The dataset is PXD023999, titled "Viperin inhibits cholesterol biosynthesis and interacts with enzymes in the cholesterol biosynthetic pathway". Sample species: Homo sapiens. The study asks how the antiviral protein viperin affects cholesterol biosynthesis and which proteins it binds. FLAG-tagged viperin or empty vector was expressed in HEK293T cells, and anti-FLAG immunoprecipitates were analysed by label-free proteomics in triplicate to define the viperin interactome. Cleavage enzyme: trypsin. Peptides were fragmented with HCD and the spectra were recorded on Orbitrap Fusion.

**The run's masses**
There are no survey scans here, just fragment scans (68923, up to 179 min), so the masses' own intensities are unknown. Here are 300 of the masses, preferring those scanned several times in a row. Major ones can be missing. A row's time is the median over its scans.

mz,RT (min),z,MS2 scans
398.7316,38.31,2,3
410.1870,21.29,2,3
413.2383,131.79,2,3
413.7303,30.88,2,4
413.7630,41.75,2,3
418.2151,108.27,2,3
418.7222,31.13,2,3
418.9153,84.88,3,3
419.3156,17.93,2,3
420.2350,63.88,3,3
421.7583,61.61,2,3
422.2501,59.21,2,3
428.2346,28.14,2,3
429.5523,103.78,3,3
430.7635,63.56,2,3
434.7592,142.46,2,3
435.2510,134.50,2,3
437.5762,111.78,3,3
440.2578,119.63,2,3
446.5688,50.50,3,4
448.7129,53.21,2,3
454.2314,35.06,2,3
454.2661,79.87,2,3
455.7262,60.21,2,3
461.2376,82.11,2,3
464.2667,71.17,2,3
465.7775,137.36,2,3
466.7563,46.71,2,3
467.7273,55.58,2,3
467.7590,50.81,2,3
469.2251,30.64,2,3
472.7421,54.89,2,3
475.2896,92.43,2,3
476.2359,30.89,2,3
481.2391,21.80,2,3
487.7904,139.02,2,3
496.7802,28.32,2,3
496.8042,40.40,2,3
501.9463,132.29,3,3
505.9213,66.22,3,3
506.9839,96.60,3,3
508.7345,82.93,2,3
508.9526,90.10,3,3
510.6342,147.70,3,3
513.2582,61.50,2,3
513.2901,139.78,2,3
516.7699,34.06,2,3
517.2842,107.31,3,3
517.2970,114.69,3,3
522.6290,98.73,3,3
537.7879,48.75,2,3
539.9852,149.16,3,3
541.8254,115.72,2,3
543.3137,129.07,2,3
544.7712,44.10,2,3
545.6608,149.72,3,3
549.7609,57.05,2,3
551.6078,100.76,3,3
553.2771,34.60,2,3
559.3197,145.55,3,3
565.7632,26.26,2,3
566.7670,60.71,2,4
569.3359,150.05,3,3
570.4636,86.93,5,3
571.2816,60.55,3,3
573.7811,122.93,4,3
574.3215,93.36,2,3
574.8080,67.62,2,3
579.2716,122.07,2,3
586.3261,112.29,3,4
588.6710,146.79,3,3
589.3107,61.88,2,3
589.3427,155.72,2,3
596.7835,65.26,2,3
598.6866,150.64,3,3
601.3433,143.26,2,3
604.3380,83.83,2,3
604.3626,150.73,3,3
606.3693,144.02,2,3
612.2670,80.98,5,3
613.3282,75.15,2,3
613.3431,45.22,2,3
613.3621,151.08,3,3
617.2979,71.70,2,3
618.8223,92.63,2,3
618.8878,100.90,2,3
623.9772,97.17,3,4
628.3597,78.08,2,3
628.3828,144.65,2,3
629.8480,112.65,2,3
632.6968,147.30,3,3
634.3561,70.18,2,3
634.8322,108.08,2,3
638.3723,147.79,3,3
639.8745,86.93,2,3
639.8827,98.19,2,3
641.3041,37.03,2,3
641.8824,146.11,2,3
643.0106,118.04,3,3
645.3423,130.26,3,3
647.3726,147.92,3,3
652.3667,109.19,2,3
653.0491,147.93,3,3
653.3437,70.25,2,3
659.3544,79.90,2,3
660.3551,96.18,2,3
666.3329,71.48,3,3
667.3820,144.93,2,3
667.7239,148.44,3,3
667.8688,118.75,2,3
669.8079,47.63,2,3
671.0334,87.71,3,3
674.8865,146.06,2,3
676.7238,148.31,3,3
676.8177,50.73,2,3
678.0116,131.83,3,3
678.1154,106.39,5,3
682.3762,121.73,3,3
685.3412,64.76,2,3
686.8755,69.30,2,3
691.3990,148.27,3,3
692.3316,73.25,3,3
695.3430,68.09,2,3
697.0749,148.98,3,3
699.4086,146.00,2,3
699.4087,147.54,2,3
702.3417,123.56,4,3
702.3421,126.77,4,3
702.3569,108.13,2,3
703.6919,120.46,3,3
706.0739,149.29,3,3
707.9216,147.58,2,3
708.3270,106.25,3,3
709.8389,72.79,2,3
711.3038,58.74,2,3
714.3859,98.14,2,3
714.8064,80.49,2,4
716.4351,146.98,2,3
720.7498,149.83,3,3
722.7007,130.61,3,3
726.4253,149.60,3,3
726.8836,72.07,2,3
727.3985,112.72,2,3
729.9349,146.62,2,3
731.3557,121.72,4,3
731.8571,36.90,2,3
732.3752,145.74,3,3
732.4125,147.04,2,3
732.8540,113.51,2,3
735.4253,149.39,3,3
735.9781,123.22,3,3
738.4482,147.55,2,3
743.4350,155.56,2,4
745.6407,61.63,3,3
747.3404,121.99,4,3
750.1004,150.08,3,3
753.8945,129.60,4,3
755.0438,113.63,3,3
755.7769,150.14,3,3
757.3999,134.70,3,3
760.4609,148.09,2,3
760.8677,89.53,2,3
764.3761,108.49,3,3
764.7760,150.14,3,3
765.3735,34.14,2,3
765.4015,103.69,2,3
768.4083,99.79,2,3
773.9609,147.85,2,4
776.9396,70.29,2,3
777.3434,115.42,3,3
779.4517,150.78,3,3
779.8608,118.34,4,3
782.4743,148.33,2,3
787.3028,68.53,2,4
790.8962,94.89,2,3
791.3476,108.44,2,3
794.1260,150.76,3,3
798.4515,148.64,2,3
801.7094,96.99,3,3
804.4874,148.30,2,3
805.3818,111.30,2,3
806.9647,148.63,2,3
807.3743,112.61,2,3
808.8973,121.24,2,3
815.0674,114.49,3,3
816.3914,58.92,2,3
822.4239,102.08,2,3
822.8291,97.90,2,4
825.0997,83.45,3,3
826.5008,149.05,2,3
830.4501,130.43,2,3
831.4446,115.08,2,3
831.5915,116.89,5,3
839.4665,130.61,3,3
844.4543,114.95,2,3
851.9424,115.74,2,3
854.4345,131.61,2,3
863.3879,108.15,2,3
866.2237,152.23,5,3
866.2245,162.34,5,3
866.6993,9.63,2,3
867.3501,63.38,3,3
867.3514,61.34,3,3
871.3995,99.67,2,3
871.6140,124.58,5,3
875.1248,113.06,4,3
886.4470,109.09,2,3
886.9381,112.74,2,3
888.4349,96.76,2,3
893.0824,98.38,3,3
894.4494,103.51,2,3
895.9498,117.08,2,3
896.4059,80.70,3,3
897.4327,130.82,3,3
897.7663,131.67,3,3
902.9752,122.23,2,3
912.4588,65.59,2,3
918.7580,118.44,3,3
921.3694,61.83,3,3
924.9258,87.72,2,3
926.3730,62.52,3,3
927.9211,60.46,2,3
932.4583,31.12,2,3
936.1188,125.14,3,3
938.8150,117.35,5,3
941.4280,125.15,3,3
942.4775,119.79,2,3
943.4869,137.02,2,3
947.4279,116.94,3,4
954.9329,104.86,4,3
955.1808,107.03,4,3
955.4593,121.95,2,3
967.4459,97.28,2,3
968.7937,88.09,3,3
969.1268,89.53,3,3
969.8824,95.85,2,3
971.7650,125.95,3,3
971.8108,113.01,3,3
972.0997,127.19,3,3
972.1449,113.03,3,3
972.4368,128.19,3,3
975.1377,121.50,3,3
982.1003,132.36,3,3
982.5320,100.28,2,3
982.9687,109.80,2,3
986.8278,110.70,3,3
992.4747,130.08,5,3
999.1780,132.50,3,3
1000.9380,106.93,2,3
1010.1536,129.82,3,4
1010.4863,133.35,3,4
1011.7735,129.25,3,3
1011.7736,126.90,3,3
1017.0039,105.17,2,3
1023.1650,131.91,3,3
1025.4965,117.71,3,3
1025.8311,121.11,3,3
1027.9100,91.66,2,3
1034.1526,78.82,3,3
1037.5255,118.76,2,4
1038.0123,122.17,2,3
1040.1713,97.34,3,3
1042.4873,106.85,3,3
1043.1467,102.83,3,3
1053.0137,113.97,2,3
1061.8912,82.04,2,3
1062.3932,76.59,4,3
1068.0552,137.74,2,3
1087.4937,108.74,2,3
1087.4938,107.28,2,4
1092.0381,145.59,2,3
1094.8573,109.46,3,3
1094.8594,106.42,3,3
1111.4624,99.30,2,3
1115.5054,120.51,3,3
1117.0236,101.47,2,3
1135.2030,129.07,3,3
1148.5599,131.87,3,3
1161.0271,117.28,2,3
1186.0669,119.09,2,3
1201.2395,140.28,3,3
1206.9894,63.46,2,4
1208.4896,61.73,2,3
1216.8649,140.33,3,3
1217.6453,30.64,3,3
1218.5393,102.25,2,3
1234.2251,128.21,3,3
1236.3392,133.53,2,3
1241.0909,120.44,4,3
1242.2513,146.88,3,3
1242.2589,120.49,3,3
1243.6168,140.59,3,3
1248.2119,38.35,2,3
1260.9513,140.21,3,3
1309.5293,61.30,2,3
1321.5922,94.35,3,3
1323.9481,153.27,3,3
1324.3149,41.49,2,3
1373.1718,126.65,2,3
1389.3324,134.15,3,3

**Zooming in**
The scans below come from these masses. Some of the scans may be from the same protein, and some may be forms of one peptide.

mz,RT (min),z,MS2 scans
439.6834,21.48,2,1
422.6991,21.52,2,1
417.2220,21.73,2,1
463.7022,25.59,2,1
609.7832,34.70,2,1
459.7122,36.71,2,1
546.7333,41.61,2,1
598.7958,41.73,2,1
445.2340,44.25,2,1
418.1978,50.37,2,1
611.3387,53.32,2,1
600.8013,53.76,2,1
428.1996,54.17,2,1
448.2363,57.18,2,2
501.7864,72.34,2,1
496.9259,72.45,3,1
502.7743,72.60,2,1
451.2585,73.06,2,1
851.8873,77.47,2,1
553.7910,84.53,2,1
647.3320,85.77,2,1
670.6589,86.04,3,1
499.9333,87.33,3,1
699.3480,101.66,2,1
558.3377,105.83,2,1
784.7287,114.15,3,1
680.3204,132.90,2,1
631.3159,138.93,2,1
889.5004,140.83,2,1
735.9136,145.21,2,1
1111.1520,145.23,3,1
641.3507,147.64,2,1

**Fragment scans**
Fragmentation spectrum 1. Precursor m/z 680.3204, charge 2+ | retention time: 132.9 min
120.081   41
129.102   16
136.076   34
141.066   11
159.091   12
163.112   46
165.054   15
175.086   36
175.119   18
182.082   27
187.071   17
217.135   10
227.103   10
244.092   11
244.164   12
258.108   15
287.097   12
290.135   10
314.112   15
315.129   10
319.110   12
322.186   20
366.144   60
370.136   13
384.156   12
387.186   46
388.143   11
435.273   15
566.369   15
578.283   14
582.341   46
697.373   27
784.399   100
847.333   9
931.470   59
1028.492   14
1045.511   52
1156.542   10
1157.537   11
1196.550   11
Shortlist:
1. ADQNFSDFLFR (secure)
Assignments:
- 175.119: y1
- 322.186: y2
- 435.273: y3
- 582.341: y4
- 697.373: y5
- 784.399: y6
- 931.470: y7
- 1045.511: y8
- 187.071: b2
- 315.129: b3
- 1028.492: y8-NH3
- 1156.542: y9-NH3
- 578.283: y9-H2O++
- 244.092: internal DQ
- 120.081: imm F
- 1157.537: y9-NH3 isotope

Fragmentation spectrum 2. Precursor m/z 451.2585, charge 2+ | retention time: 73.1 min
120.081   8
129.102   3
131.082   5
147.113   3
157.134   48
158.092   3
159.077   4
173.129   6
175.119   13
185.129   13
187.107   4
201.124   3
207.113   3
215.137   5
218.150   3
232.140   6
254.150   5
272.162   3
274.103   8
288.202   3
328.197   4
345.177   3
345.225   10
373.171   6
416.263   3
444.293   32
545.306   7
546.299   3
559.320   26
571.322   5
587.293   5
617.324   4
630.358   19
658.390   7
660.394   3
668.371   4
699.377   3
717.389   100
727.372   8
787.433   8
Shortlist:
1. IASDVQIR (secure)
Assignments:
- 175.119: y1
- 288.202: y2
- 416.263: y3
- 630.358: y5
- 717.389: y6
- 185.129: b2
- 272.162: b3
- 158.092: y1-NH3
- 699.377: y6-H2O
- 254.150: b3-H2O
- 157.134: a2
- 131.082: internal AS-CO
- 159.077: internal AS
- 274.103: internal ASD
- 373.171: internal ASDV

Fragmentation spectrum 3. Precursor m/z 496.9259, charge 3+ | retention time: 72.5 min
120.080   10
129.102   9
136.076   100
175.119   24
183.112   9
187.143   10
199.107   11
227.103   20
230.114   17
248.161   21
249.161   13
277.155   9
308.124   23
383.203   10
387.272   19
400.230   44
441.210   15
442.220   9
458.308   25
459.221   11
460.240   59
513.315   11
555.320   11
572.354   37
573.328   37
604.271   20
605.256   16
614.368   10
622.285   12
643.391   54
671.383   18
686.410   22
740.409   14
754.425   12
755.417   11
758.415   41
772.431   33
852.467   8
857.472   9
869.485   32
Shortlist:
1. STNDTIVSGTLPQR (secure)
Assignments:
- 175.119: y1
- 400.230: y3
- 513.315: y4
- 614.368: y5
- 671.383: y6
- 758.415: y7
- 383.203: y3-NH3
- 740.409: y7-H2O

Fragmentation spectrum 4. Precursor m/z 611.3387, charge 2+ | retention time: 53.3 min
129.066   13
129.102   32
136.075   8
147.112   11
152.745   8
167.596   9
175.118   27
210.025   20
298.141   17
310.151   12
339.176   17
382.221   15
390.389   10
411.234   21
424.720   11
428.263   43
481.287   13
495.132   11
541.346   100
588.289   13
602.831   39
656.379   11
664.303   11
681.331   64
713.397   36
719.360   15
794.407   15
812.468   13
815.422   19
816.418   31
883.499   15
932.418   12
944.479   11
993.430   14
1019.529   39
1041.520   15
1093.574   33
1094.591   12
Shortlist:
1. KGH(ox)AVGDIPGVR (favoured)
Assignments:
- 175.118: y1
- 428.263: y4
- 541.346: y5
- 656.379: y6
- 713.397: y7
- 812.468: y8
- 883.499: y9
- 1093.574: y11
- 339.176: b3
- 681.331: b7
- 794.407: b8
- 411.234: y4-NH3
- 1019.529: y10-NH3
- 664.303: b7-NH3
- 602.831: precursor-NH3++

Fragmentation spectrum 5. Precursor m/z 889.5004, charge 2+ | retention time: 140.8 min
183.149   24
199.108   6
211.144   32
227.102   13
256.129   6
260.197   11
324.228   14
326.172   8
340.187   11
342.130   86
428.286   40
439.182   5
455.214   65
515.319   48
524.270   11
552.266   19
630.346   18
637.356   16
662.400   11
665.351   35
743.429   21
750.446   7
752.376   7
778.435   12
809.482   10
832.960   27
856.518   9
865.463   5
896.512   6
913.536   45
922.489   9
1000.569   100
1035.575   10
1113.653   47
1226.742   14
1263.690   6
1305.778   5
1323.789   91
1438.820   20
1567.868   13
Shortlist:
1. LPEDPLLSGLLDSPALK (secure)
Assignments:
- 260.197: y2
- 428.286: y4
- 515.319: y5
- 630.346: y6
- 743.429: y7
- 856.518: y8
- 913.536: y9
- 1000.569: y10
- 1113.653: y11
- 1226.742: y12
- 1323.789: y13
- 662.400: y13++
- 1438.820: y14
- 1567.868: y15
- 832.960: y16++
- 211.144: b2
- 340.187: b3
- 455.214: b4
- 552.266: b5
- 665.351: b6
- 778.435: b7
- 865.463: b8
- 922.489: b9
- 1035.575: b10
- 1263.690: b12
- 896.512: y9-NH3
- 1305.778: y13-H2O
- 183.149: a2
- 524.270: a5
- 637.356: a6
- 750.446: a7
- 199.108: internal PE-CO
- 227.102: internal PE
- 256.129: internal SPA
- 324.228: internal PLL
- 326.172: internal DPL
- 342.130: internal PED
- 439.182: internal PEDP

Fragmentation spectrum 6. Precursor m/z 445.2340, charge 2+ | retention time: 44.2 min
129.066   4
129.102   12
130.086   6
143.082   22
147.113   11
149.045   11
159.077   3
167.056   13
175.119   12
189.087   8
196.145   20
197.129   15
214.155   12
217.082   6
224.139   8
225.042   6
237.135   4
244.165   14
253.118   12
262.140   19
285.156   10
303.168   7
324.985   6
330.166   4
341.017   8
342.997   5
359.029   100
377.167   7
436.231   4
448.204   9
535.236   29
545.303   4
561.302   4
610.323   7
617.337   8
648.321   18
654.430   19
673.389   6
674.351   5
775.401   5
Shortlist:
1. QILSADDK (secure)
Assignments:
- 147.113: y1
- 262.140: y2
- 377.167: y3
- 448.204: y4
- 535.236: y5
- 648.321: y6
- 129.102: y1-H2O
- 130.086: y1-NH3
- 224.139: b2-H2O
- 610.323: b6-H2O
- 214.155: a2
- 436.231: precursor-H2O++

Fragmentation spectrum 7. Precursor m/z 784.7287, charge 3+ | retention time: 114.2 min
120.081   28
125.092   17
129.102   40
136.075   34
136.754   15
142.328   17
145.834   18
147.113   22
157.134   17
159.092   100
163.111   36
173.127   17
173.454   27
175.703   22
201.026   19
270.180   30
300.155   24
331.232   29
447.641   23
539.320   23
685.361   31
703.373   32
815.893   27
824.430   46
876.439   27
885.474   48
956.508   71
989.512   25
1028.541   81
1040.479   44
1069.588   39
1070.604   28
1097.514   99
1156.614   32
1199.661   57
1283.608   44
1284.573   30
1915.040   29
Shortlist:
1. ALKENITDAIWGSESNYEAIK (probable)
Assignments:
- 147.113: y1
- 331.232: y3
- 824.430: y7
- 1040.479: y9
- 1097.514: y10
- 1283.608: y11
- 885.474: b8
- 956.508: b9
- 1069.588: b10
- 129.102: y1-H2O
- 157.134: a2
- 300.155: internal DAI
- 136.075: imm Y
- 159.092: imm W

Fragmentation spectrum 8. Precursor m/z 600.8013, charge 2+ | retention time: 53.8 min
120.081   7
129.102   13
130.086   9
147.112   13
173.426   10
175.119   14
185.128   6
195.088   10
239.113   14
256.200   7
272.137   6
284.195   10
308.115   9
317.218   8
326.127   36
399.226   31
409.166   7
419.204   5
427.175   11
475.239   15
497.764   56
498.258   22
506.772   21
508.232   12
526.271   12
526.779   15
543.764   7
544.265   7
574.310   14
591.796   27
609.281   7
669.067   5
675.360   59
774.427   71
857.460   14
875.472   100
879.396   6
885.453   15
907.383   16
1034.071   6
Shortlist:
1. MGHTVTVWNR (secure)
Assignments:
- 175.119: y1
- 475.239: y3
- 574.310: y4
- 675.360: y5
- 774.427: y6
- 875.472: y7
- 506.772: y8++
- 326.127: b3
- 427.175: b4
- 272.137: y2-NH3
- 857.460: y7-H2O
- 497.764: y8-H2O++
- 498.258: y8-NH3++
- 526.271: y9-H2O++
- 308.115: b3-H2O
- 409.166: b4-H2O
- 508.232: b5-H2O
- 609.281: b6-H2O
- 591.796: precursor-H2O++
- 195.088: internal GH
- 239.113: internal HT

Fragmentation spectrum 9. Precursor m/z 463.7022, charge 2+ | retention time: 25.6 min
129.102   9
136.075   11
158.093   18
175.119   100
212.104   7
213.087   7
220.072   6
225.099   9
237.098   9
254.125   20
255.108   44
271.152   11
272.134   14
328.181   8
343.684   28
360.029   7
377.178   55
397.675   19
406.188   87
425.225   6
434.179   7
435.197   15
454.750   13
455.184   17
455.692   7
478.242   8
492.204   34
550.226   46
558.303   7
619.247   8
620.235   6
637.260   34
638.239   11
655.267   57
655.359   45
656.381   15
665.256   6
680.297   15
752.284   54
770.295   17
Shortlist:
1. DRYDSDR (secure)
Assignments:
- 175.119: y1
- 377.178: y3
- 492.204: y4
- 655.267: y5
- 406.188: y6++
- 272.134: b2
- 435.197: b3
- 550.226: b4
- 637.260: b5
- 752.284: b6
- 158.093: y1-NH3
- 638.239: y5-NH3
- 397.675: y6-NH3++
- 254.125: b2-H2O
- 255.108: b2-NH3
- 619.247: b5-H2O
- 620.235: b5-NH3
- 455.184: precursor-NH3++
- 136.075: imm Y

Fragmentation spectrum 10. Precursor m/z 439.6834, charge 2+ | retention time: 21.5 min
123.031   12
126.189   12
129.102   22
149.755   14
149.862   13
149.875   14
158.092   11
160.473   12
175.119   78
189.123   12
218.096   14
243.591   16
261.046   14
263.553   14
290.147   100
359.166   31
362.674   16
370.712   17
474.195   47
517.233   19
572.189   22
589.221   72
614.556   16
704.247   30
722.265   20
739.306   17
Shortlist:
1. RSDDDDR (secure)
Assignments:
- 175.119: y1
- 290.147: y2
- 722.265: y6
- 359.166: b3
- 474.195: b4
- 589.221: b5
- 704.247: b6
- 158.092: y1-NH3
- 572.189: b5-NH3

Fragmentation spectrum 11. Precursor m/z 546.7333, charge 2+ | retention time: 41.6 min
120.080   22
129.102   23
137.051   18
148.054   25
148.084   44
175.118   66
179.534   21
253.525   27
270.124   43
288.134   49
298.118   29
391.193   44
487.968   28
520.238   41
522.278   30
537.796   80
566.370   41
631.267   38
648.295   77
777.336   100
Shortlist:
1. EWEQESER (secure)
Assignments:
- 175.118: y1
- 391.193: y3
- 520.238: y4
- 648.295: y5
- 777.336: y6
- 631.267: y5-NH3
- 298.118: b2-H2O
- 288.134: a2

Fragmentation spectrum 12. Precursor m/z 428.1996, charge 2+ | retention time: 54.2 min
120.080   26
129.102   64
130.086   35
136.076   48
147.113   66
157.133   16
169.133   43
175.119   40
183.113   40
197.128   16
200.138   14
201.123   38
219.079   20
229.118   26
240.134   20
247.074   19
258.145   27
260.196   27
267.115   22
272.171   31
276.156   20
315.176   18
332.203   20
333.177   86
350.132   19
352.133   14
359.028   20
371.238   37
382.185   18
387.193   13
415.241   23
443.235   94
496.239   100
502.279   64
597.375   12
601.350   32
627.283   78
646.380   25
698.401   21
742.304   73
Shortlist:
1. LDMYGEK (secure)
Assignments:
- 147.113: y1
- 276.156: y2
- 333.177: y3
- 496.239: y4
- 627.283: y5
- 742.304: y6
- 229.118: b2
- 129.102: y1-H2O
- 130.086: y1-NH3
- 258.145: y2-H2O
- 201.123: a2
- 219.079: internal DM-CO
- 247.074: internal DM
- 350.132: internal YGE
- 352.133: internal MYG
- 136.076: imm Y

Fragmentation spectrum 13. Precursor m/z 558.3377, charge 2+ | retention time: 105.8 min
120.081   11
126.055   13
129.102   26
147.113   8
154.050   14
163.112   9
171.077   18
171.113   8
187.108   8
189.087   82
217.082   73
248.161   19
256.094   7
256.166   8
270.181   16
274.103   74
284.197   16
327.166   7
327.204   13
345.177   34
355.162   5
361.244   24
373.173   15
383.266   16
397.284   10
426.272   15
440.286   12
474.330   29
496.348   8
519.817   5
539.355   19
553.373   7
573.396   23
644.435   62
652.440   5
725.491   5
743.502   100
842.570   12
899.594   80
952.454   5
Shortlist:
1. SEGVVAVLLTK (secure)
Assignments:
- 147.113: y1
- 248.161: y2
- 361.244: y3
- 474.330: y4
- 573.396: y5
- 644.435: y6
- 743.502: y7
- 842.570: y8
- 899.594: y9
- 217.082: b2
- 274.103: b3
- 373.173: b4
- 129.102: y1-H2O
- 725.491: y7-H2O
- 256.094: b3-H2O
- 355.162: b4-H2O
- 189.087: a2
- 345.177: a4
- 171.113: internal VA
- 256.166: internal GVV
- 270.181: internal VVA
- 284.197: internal AVL
- 327.204: internal GVVA
- 383.266: internal VAVL
- 397.284: internal AVLL

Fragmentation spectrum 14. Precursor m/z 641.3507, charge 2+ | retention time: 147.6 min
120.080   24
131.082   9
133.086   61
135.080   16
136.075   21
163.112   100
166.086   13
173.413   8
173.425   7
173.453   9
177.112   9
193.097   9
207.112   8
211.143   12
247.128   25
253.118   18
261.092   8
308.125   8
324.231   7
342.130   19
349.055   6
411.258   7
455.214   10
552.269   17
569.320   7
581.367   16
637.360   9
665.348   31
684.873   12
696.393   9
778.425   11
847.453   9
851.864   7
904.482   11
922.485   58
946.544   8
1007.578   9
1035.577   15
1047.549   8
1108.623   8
Compared with scan 5, this peptide measures about 496.30 Da lighter. The peaks in common include that scan's b2, b4, b5, b6, b7, b9 and b10. Moved by the same mass: scan 5's y7 to 247.128 (y2 here).
Shortlist:
1. LPEDPLLSGLLD (secure)
Assignments:
- 247.128: y2
- 211.143: b2
- 455.214: b4
- 552.269: b5
- 665.348: b6
- 778.425: b7
- 922.485: b9
- 1035.577: b10
- 847.453: b8-H2O
- 904.482: b9-H2O
- 1007.578: a10
- 342.130: internal PED
- 411.258: internal PLLS
- 581.367: internal PLLSGL

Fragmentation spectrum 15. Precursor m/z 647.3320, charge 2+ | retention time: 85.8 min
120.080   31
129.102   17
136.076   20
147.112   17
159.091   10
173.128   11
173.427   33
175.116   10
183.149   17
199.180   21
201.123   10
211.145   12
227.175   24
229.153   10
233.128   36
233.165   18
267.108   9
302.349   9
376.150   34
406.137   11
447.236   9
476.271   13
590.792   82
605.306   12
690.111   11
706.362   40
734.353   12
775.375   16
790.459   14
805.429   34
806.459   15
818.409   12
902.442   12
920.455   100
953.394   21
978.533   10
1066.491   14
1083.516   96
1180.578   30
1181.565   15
Shortlist:
1. LPYDVTEESIK (secure)
Assignments:
- 147.112: y1
- 476.271: y4
- 605.306: y5
- 706.362: y6
- 805.429: y7
- 920.455: y8
- 1083.516: y9
- 1180.578: y10
- 590.792: y10++
- 211.145: b2
- 129.102: y1-H2O
- 902.442: y8-H2O
- 1066.491: y9-NH3
- 183.149: a2
- 173.128: internal VT-CO
- 201.123: internal VT
- 376.150: internal PYD
- 136.076: imm Y

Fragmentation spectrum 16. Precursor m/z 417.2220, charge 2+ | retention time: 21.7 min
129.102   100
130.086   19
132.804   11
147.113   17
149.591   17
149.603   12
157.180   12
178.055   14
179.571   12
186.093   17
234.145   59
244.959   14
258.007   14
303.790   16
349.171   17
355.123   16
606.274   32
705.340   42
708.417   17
Shortlist:
1. KVEQDSK (secure)
Assignments:
- 147.113: y1
- 234.145: y2
- 349.171: y3
- 606.274: y5
- 705.340: y6
- 129.102: y1-H2O
- 130.086: y1-NH3

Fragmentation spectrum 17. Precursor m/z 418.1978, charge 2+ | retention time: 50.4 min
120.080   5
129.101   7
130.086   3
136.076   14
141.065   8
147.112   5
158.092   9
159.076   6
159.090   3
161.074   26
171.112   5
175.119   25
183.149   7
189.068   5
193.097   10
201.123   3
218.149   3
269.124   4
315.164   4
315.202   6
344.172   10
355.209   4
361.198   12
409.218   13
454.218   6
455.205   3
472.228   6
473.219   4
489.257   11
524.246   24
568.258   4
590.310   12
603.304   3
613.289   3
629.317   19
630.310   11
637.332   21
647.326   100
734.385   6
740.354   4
Shortlist:
1. GMGTQWR (secure)
Assignments:
- 175.119: y1
- 361.198: y2
- 489.257: y3
- 590.310: y4
- 647.326: y5
- 189.068: b2
- 158.092: y1-NH3
- 344.172: y2-NH3
- 472.228: y3-NH3
- 629.317: y5-H2O
- 315.164: y5-H2O++
- 161.074: a2
- 141.065: internal GT-H2O
- 159.076: internal GT
- 159.090: imm W

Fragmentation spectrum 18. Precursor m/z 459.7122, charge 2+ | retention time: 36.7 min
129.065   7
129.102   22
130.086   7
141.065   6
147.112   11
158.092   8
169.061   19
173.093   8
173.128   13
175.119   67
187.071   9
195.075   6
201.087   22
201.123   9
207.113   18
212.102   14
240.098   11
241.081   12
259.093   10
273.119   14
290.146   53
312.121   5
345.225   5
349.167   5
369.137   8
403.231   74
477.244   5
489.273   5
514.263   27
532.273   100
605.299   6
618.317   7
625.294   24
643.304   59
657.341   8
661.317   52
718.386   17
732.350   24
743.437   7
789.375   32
Shortlist:
1. EGAEEIDR (secure)
Assignments:
- 175.119: y1
- 290.146: y2
- 403.231: y3
- 532.273: y4
- 661.317: y5
- 732.350: y6
- 789.375: y7
- 187.071: b2
- 158.092: y1-NH3
- 273.119: y2-NH3
- 514.263: y4-H2O
- 643.304: y5-H2O
- 169.061: b2-H2O
- 240.098: b3-H2O
- 369.137: b4-H2O
- 129.065: internal GA
- 173.093: internal AE-CO
- 201.087: internal AE
- 241.081: internal EE-H2O
- 259.093: internal EE

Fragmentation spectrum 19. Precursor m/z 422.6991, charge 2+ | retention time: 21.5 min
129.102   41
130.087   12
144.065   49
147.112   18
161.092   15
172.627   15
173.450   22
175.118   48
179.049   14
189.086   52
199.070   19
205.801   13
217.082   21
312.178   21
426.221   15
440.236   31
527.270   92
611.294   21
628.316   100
Shortlist:
1. DTTSQHR (secure)
Assignments:
- 175.118: y1
- 312.178: y2
- 440.236: y3
- 527.270: y4
- 628.316: y5
- 217.082: b2
- 611.294: y5-NH3
- 199.070: b2-H2O
- 189.086: a2

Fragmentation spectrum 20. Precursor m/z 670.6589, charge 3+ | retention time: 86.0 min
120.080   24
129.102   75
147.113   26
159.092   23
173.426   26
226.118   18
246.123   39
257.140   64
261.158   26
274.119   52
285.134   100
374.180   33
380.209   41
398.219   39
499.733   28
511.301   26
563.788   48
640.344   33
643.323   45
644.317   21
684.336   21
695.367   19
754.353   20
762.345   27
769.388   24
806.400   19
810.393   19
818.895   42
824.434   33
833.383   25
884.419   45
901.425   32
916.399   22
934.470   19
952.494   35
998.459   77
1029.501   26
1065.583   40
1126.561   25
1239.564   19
Shortlist:
1. HFLLEEDKPEEPTAHAF (secure)
Assignments:
- 374.180: y3
- 643.323: y6
- 998.459: y9
- 499.733: y9++
- 1126.561: y10
- 563.788: y10++
- 285.134: b2
- 398.219: b3
- 511.301: b4
- 640.344: b5
- 769.388: b6
- 884.419: b7
- 684.336: b11++
- 818.895: b14++
- 754.353: y7-H2O
- 380.209: b3-H2O
- 810.393: b14-NH3++
- 257.140: a2
- 261.158: internal FL
- 120.080: imm F

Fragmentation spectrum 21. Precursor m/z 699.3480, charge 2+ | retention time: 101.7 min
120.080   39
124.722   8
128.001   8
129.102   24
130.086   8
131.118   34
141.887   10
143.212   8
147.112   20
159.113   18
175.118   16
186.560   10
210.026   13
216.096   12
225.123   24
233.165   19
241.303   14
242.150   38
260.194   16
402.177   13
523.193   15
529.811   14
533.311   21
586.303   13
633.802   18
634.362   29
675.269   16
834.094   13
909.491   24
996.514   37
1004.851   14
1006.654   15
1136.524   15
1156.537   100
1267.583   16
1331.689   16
Shortlist:
1. LQC(cam)SFQTSWLK (secure)
Assignments:
- 147.112: y1
- 260.194: y2
- 533.311: y4
- 634.362: y5
- 909.491: y7
- 996.514: y8
- 1156.537: y9
- 242.150: b2
- 402.177: b3
- 129.102: y1-H2O
- 130.086: y1-NH3
- 1267.583: y10-NH3
- 633.802: y10-H2O++
- 225.123: b2-NH3
- 523.193: internal QC(cam)SF
- 120.080: imm F

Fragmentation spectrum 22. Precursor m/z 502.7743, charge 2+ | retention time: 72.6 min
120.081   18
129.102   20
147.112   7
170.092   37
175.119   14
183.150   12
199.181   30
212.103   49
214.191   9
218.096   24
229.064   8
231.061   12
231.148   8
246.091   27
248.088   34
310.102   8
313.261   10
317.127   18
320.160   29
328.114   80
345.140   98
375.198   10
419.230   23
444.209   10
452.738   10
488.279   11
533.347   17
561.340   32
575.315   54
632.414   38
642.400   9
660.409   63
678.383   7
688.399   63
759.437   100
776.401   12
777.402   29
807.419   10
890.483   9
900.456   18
Shortlist:
1. KITAFVPND (favoured)
Assignments:
- 248.088: y2
- 345.140: y3
- 444.209: y4
- 561.340: b5
- 660.409: b6
- 231.061: y2-NH3
- 328.114: y3-NH3
- 642.400: b6-H2O
- 214.191: a2
- 533.347: a5
- 632.414: a6
- 320.160: internal TAF
- 419.230: internal TAFV
- 120.081: imm F

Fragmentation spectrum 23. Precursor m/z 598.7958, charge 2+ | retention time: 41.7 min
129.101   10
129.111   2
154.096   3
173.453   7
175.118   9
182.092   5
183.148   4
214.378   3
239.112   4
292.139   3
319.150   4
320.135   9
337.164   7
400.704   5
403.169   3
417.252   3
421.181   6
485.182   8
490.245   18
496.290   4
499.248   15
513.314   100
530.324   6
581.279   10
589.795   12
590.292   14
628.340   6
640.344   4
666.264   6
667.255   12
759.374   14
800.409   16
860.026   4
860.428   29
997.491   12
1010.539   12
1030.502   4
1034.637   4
Shortlist:
1. QAHTMDPQLR (secure)
Assignments:
- 175.118: y1
- 513.314: y4
- 628.340: y5
- 759.374: y6
- 860.428: y7
- 997.491: y8
- 499.248: y8++
- 337.164: b3
- 496.290: y4-NH3
- 490.245: y8-H2O++
- 182.092: b2-H2O
- 319.150: b3-H2O
- 320.135: b3-NH3
- 421.181: b4-NH3
- 666.264: b6-H2O
- 667.255: b6-NH3
- 589.795: precursor-H2O++
- 239.112: internal HT
- 485.182: internal HTMD
- 590.292: precursor-H2O++ isotope

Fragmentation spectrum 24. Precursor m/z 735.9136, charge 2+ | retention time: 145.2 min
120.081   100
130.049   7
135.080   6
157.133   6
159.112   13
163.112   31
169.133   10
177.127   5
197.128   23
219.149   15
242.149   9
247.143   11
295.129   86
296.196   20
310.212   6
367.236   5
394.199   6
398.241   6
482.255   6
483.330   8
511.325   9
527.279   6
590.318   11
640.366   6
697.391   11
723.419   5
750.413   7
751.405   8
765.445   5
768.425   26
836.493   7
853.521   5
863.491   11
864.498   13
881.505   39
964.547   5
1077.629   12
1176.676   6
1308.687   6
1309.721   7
Shortlist:
1. ALGLGVEQLPVVFE (secure)
Assignments:
- 295.129: y2
- 394.199: y3
- 590.318: y5
- 242.149: b3
- 511.325: b6
- 640.366: b7
- 768.425: b8
- 881.505: b9
- 1077.629: b11
- 130.049: y1-H2O
- 750.413: b8-H2O
- 751.405: b8-NH3
- 863.491: b9-H2O
- 157.133: a2
- 483.330: a6
- 169.133: internal PV-CO
- 197.128: internal PV
- 219.149: internal VF-CO
- 247.143: internal VF
- 296.196: internal PVV
- 310.212: internal LPV
- 120.081: imm F

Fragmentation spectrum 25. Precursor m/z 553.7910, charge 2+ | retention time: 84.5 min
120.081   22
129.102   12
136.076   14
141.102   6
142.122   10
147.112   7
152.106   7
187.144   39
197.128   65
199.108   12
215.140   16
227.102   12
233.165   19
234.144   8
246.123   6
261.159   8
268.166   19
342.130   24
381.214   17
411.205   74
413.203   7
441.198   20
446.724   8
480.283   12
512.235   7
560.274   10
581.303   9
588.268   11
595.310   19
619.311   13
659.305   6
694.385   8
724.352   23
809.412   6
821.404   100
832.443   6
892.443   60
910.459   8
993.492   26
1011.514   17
Shortlist:
1. LTAPEDVFSK (secure)
Assignments:
- 147.112: y1
- 234.144: y2
- 381.214: y3
- 480.283: y4
- 595.310: y5
- 724.352: y6
- 821.404: y7
- 411.205: y7++
- 892.443: y8
- 446.724: y8++
- 993.492: y9
- 215.140: b2
- 129.102: y1-H2O
- 197.128: b2-H2O
- 268.166: b3-H2O
- 187.144: a2
- 199.108: internal PE-CO
- 227.102: internal PE
- 342.130: internal PED
- 441.198: internal PEDV
- 588.268: internal PEDVF
- 120.081: imm F
Likely co-fragmented peptide: IFYPETTDIYDRK, charge 3, m/z 554.28; its peaks: b2 261.159, y4 581.303, y5 694.385, y6 809.412, y7 910.459, y8 1011.514

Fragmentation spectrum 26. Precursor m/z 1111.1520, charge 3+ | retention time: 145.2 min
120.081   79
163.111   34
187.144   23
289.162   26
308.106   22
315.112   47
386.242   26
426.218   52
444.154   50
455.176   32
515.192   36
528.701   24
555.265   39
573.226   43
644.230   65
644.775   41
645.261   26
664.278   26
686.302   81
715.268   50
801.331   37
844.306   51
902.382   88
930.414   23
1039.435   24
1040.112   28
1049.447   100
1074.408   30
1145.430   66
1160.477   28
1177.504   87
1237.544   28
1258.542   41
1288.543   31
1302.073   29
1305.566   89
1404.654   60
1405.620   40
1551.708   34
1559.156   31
Shortlist: no reliable match

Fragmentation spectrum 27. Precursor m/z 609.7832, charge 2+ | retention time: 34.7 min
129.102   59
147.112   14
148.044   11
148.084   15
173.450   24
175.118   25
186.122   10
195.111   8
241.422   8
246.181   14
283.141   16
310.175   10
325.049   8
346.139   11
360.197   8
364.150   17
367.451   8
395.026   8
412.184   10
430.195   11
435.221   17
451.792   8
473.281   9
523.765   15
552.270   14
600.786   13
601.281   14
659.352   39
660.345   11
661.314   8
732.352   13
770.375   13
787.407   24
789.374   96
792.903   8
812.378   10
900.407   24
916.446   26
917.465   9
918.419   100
Compared with scan 18, the neutral mass is about 300.14 Da heavier. Shared peaks include scan 18's y1, y5, y6 and y7.
Shortlist:
1. DGKEGAEEIDR (secure)
Assignments:
- 175.118: y1
- 661.314: y5
- 732.352: y6
- 789.374: y7
- 918.419: y8
- 523.765: y9++
- 552.270: y10++
- 430.195: b4
- 900.407: y8-H2O
- 283.141: b3-H2O
- 412.184: b4-H2O
- 600.786: precursor-H2O++
- 186.122: internal GK

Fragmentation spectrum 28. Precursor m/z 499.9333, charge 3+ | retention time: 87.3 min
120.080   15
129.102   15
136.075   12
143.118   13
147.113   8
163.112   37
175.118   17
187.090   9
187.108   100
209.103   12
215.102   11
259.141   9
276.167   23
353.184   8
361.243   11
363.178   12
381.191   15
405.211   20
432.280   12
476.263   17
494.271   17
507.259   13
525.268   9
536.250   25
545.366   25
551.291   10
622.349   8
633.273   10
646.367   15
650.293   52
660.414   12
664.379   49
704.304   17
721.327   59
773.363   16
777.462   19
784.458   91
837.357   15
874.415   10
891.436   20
Shortlist:
1. AHATLLGLANMETR (secure)
Assignments:
- 175.118: y1
- 276.167: y2
- 405.211: y3
- 536.250: y4
- 650.293: y5
- 721.327: y6
- 891.436: y8
- 209.103: b2
- 381.191: b4
- 494.271: b5
- 664.379: b7
- 777.462: b8
- 259.141: y2-NH3
- 633.273: y5-NH3
- 704.304: y6-NH3
- 874.415: y8-NH3
- 363.178: b4-H2O
- 476.263: b5-H2O
- 646.367: b7-H2O

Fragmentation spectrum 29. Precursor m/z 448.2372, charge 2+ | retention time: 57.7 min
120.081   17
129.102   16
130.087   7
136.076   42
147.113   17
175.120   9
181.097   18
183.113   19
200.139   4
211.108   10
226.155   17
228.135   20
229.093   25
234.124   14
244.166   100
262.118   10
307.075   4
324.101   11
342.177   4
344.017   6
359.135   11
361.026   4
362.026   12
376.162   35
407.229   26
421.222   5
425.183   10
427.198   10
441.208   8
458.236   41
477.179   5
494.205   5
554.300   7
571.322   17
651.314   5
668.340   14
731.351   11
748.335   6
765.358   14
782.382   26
Shortlist:
1. LNNFYPK (secure)
Assignments:
- 147.113: y1
- 244.166: y2
- 407.229: y3
- 554.300: y4
- 668.340: y5
- 782.382: y6
- 228.135: b2
- 342.177: b3
- 129.102: y1-H2O
- 130.087: y1-NH3
- 226.155: y2-H2O
- 651.314: y5-NH3
- 765.358: y6-NH3
- 211.108: b2-NH3
- 731.351: b6-H2O
- 200.139: a2
- 229.093: internal NN
- 234.124: internal NF-CO
- 262.118: internal NF
- 376.162: internal NNF
- 425.183: internal NFY
- 120.081: imm F
- 136.076: imm Y

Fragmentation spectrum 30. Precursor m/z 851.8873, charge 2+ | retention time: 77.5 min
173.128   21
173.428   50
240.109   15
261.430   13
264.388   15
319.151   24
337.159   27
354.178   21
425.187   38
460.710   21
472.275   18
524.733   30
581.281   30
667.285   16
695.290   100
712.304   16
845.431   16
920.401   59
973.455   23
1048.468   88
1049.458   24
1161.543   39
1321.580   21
Shortlist:
1. HAQPTC(cam)PGAQLC(cam)TVY (secure)
Assignments:
- 337.159: b3
- 695.290: b6
- 425.187: b8++
- 920.401: b9
- 460.710: b9++
- 1048.468: b10
- 524.733: b10++
- 1161.543: b11
- 581.281: b11++
- 1321.580: b12
- 319.151: b3-H2O
- 354.178: internal PGAQ

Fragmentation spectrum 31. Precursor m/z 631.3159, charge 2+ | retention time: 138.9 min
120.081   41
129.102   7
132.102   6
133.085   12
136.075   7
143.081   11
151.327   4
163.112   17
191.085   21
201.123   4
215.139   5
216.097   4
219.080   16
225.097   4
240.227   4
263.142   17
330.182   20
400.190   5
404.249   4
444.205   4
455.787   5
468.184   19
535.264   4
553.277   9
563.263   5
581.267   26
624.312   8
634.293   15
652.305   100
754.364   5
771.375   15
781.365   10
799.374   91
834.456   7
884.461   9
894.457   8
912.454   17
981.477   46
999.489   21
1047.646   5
Shortlist:
1. HSQDLAFLSML (secure)
Assignments:
- 132.102: y1
- 263.142: y2
- 225.097: b2
- 468.184: b4
- 581.267: b5
- 652.305: b6
- 799.374: b7
- 400.190: b7++
- 912.454: b8
- 999.489: b9
- 634.293: b6-H2O
- 781.365: b7-H2O
- 981.477: b9-H2O
- 624.312: a6
- 771.375: a7
- 884.461: a8
- 191.085: internal SM-CO
- 201.123: internal LS
- 216.097: internal SQ
- 219.080: internal SM
- 120.081: imm F

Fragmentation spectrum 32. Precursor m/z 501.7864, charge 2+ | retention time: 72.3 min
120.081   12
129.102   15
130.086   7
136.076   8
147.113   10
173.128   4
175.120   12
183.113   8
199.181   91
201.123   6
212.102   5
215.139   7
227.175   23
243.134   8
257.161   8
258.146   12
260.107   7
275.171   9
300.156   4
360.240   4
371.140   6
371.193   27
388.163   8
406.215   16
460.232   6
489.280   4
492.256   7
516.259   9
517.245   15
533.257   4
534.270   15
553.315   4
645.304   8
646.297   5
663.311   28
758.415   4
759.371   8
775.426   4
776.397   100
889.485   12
Shortlist:
1. LILEQMQK (secure)
Assignments:
- 147.113: y1
- 275.171: y2
- 406.215: y3
- 534.270: y4
- 663.311: y5
- 776.397: y6
- 889.485: y7
- 227.175: b2
- 129.102: y1-H2O
- 130.086: y1-NH3
- 257.161: y2-H2O
- 258.146: y2-NH3
- 516.259: y4-H2O
- 517.245: y4-NH3
- 645.304: y5-H2O
- 759.371: y6-NH3
- 199.181: a2
- 215.139: internal LE-CO
- 243.134: internal LE
- 260.107: internal QM
- 371.193: internal LEQ
- 388.163: internal QMQ

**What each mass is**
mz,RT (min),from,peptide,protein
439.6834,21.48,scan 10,RSDDDDR,NCBP1
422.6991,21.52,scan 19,DTTSQHR,PHF3 (or a close relative)
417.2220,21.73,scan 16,KVEQDSK,PHF3
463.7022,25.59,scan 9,DRYDSDR,EIF4B
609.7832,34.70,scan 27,DGKEGAEEIDR,PRPF38B
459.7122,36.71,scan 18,EGAEEIDR,PRPF38B
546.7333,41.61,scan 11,EWEQESER,PHF3
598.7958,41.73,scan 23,QAHTMDPQLR,FASN
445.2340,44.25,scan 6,QILSADDK,STRAP
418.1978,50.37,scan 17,GMGTQWR,FASN
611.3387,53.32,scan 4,KGH(ox)AVGDIPGVR (uncertain),"RPS23, if the peptide is right"
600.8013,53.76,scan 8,MGHTVTVWNR,GLYR1
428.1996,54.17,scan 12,LDMYGEK,AP3M1 (or a close relative)
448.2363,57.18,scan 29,LNNFYPK,-
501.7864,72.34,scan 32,LILEQMQK,STIP1
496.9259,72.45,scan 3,STNDTIVSGTLPQR,FASN
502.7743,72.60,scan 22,KITAFVPND (uncertain),"RPS23, if the peptide is right"
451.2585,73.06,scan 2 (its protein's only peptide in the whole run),IASDVQIR,TMED5 (rests on one peptide)
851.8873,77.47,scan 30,HAQPTC(cam)PGAQLC(cam)TVY,FASN
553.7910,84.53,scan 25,LTAPEDVFSK,NUP205
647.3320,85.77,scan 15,LPYDVTEESIK,EIF4B
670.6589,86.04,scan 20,HFLLEEDKPEEPTAHAF,FASN
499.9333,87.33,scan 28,AHATLLGLANMETR,NUP133
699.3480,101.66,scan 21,LQC(cam)SFQTSWLK,ZBTB10
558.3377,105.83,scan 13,SEGVVAVLLTK,FASN
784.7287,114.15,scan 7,ALKENITDAIWGSESNYEAIK,NUP133
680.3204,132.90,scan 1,ADQNFSDFLFR,NUP133
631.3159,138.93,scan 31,HSQDLAFLSML,FASN
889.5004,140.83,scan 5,LPEDPLLSGLLDSPALK,FASN
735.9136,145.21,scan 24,ALGLGVEQLPVVFE,FASN
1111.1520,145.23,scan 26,not assigned,-
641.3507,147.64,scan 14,LPEDPLLSGLLD,FASN

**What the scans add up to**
- Scans 1, 7 and 28: 3 peptides of Nuclear pore complex protein Nup133 (NUP133, Q8WUM0). These scans cover residues 315-335, 893-903 and 949-962 of its 1156 residues.
- Scans 3, 5, 13, 14, 17, 20, 23, 24, 30 and 31: 10 peptides of Fatty acid synthase (FASN, P49327). These scans cover residues 71-80, 225-235, 444-454, 498-504, 902-915, 1209-1225, 1516-1532, 1553-1567 and 2074-2087 of its 2511 residues.
- Scans 9 and 15: 2 peptides of Eukaryotic translation initiation factor 4B (EIF4B, P23588). These scans cover residues 103-113 and 226-232 of its 611 residues.
- Scans 11, 16 and 19: 3 peptides of PHD finger protein 3 (PHF3, Q92576). These scans cover residues 317-323, 1104-1110 and 1938-1945 of its 2039 residues. 1 of the peptides could also come from a close relative.
- Scans 18 and 27: 2 peptides of Pre-mRNA-splicing factor 38B (PRPF38B, Q5VTL8). These scans cover residues 243-253 of its 546 residues.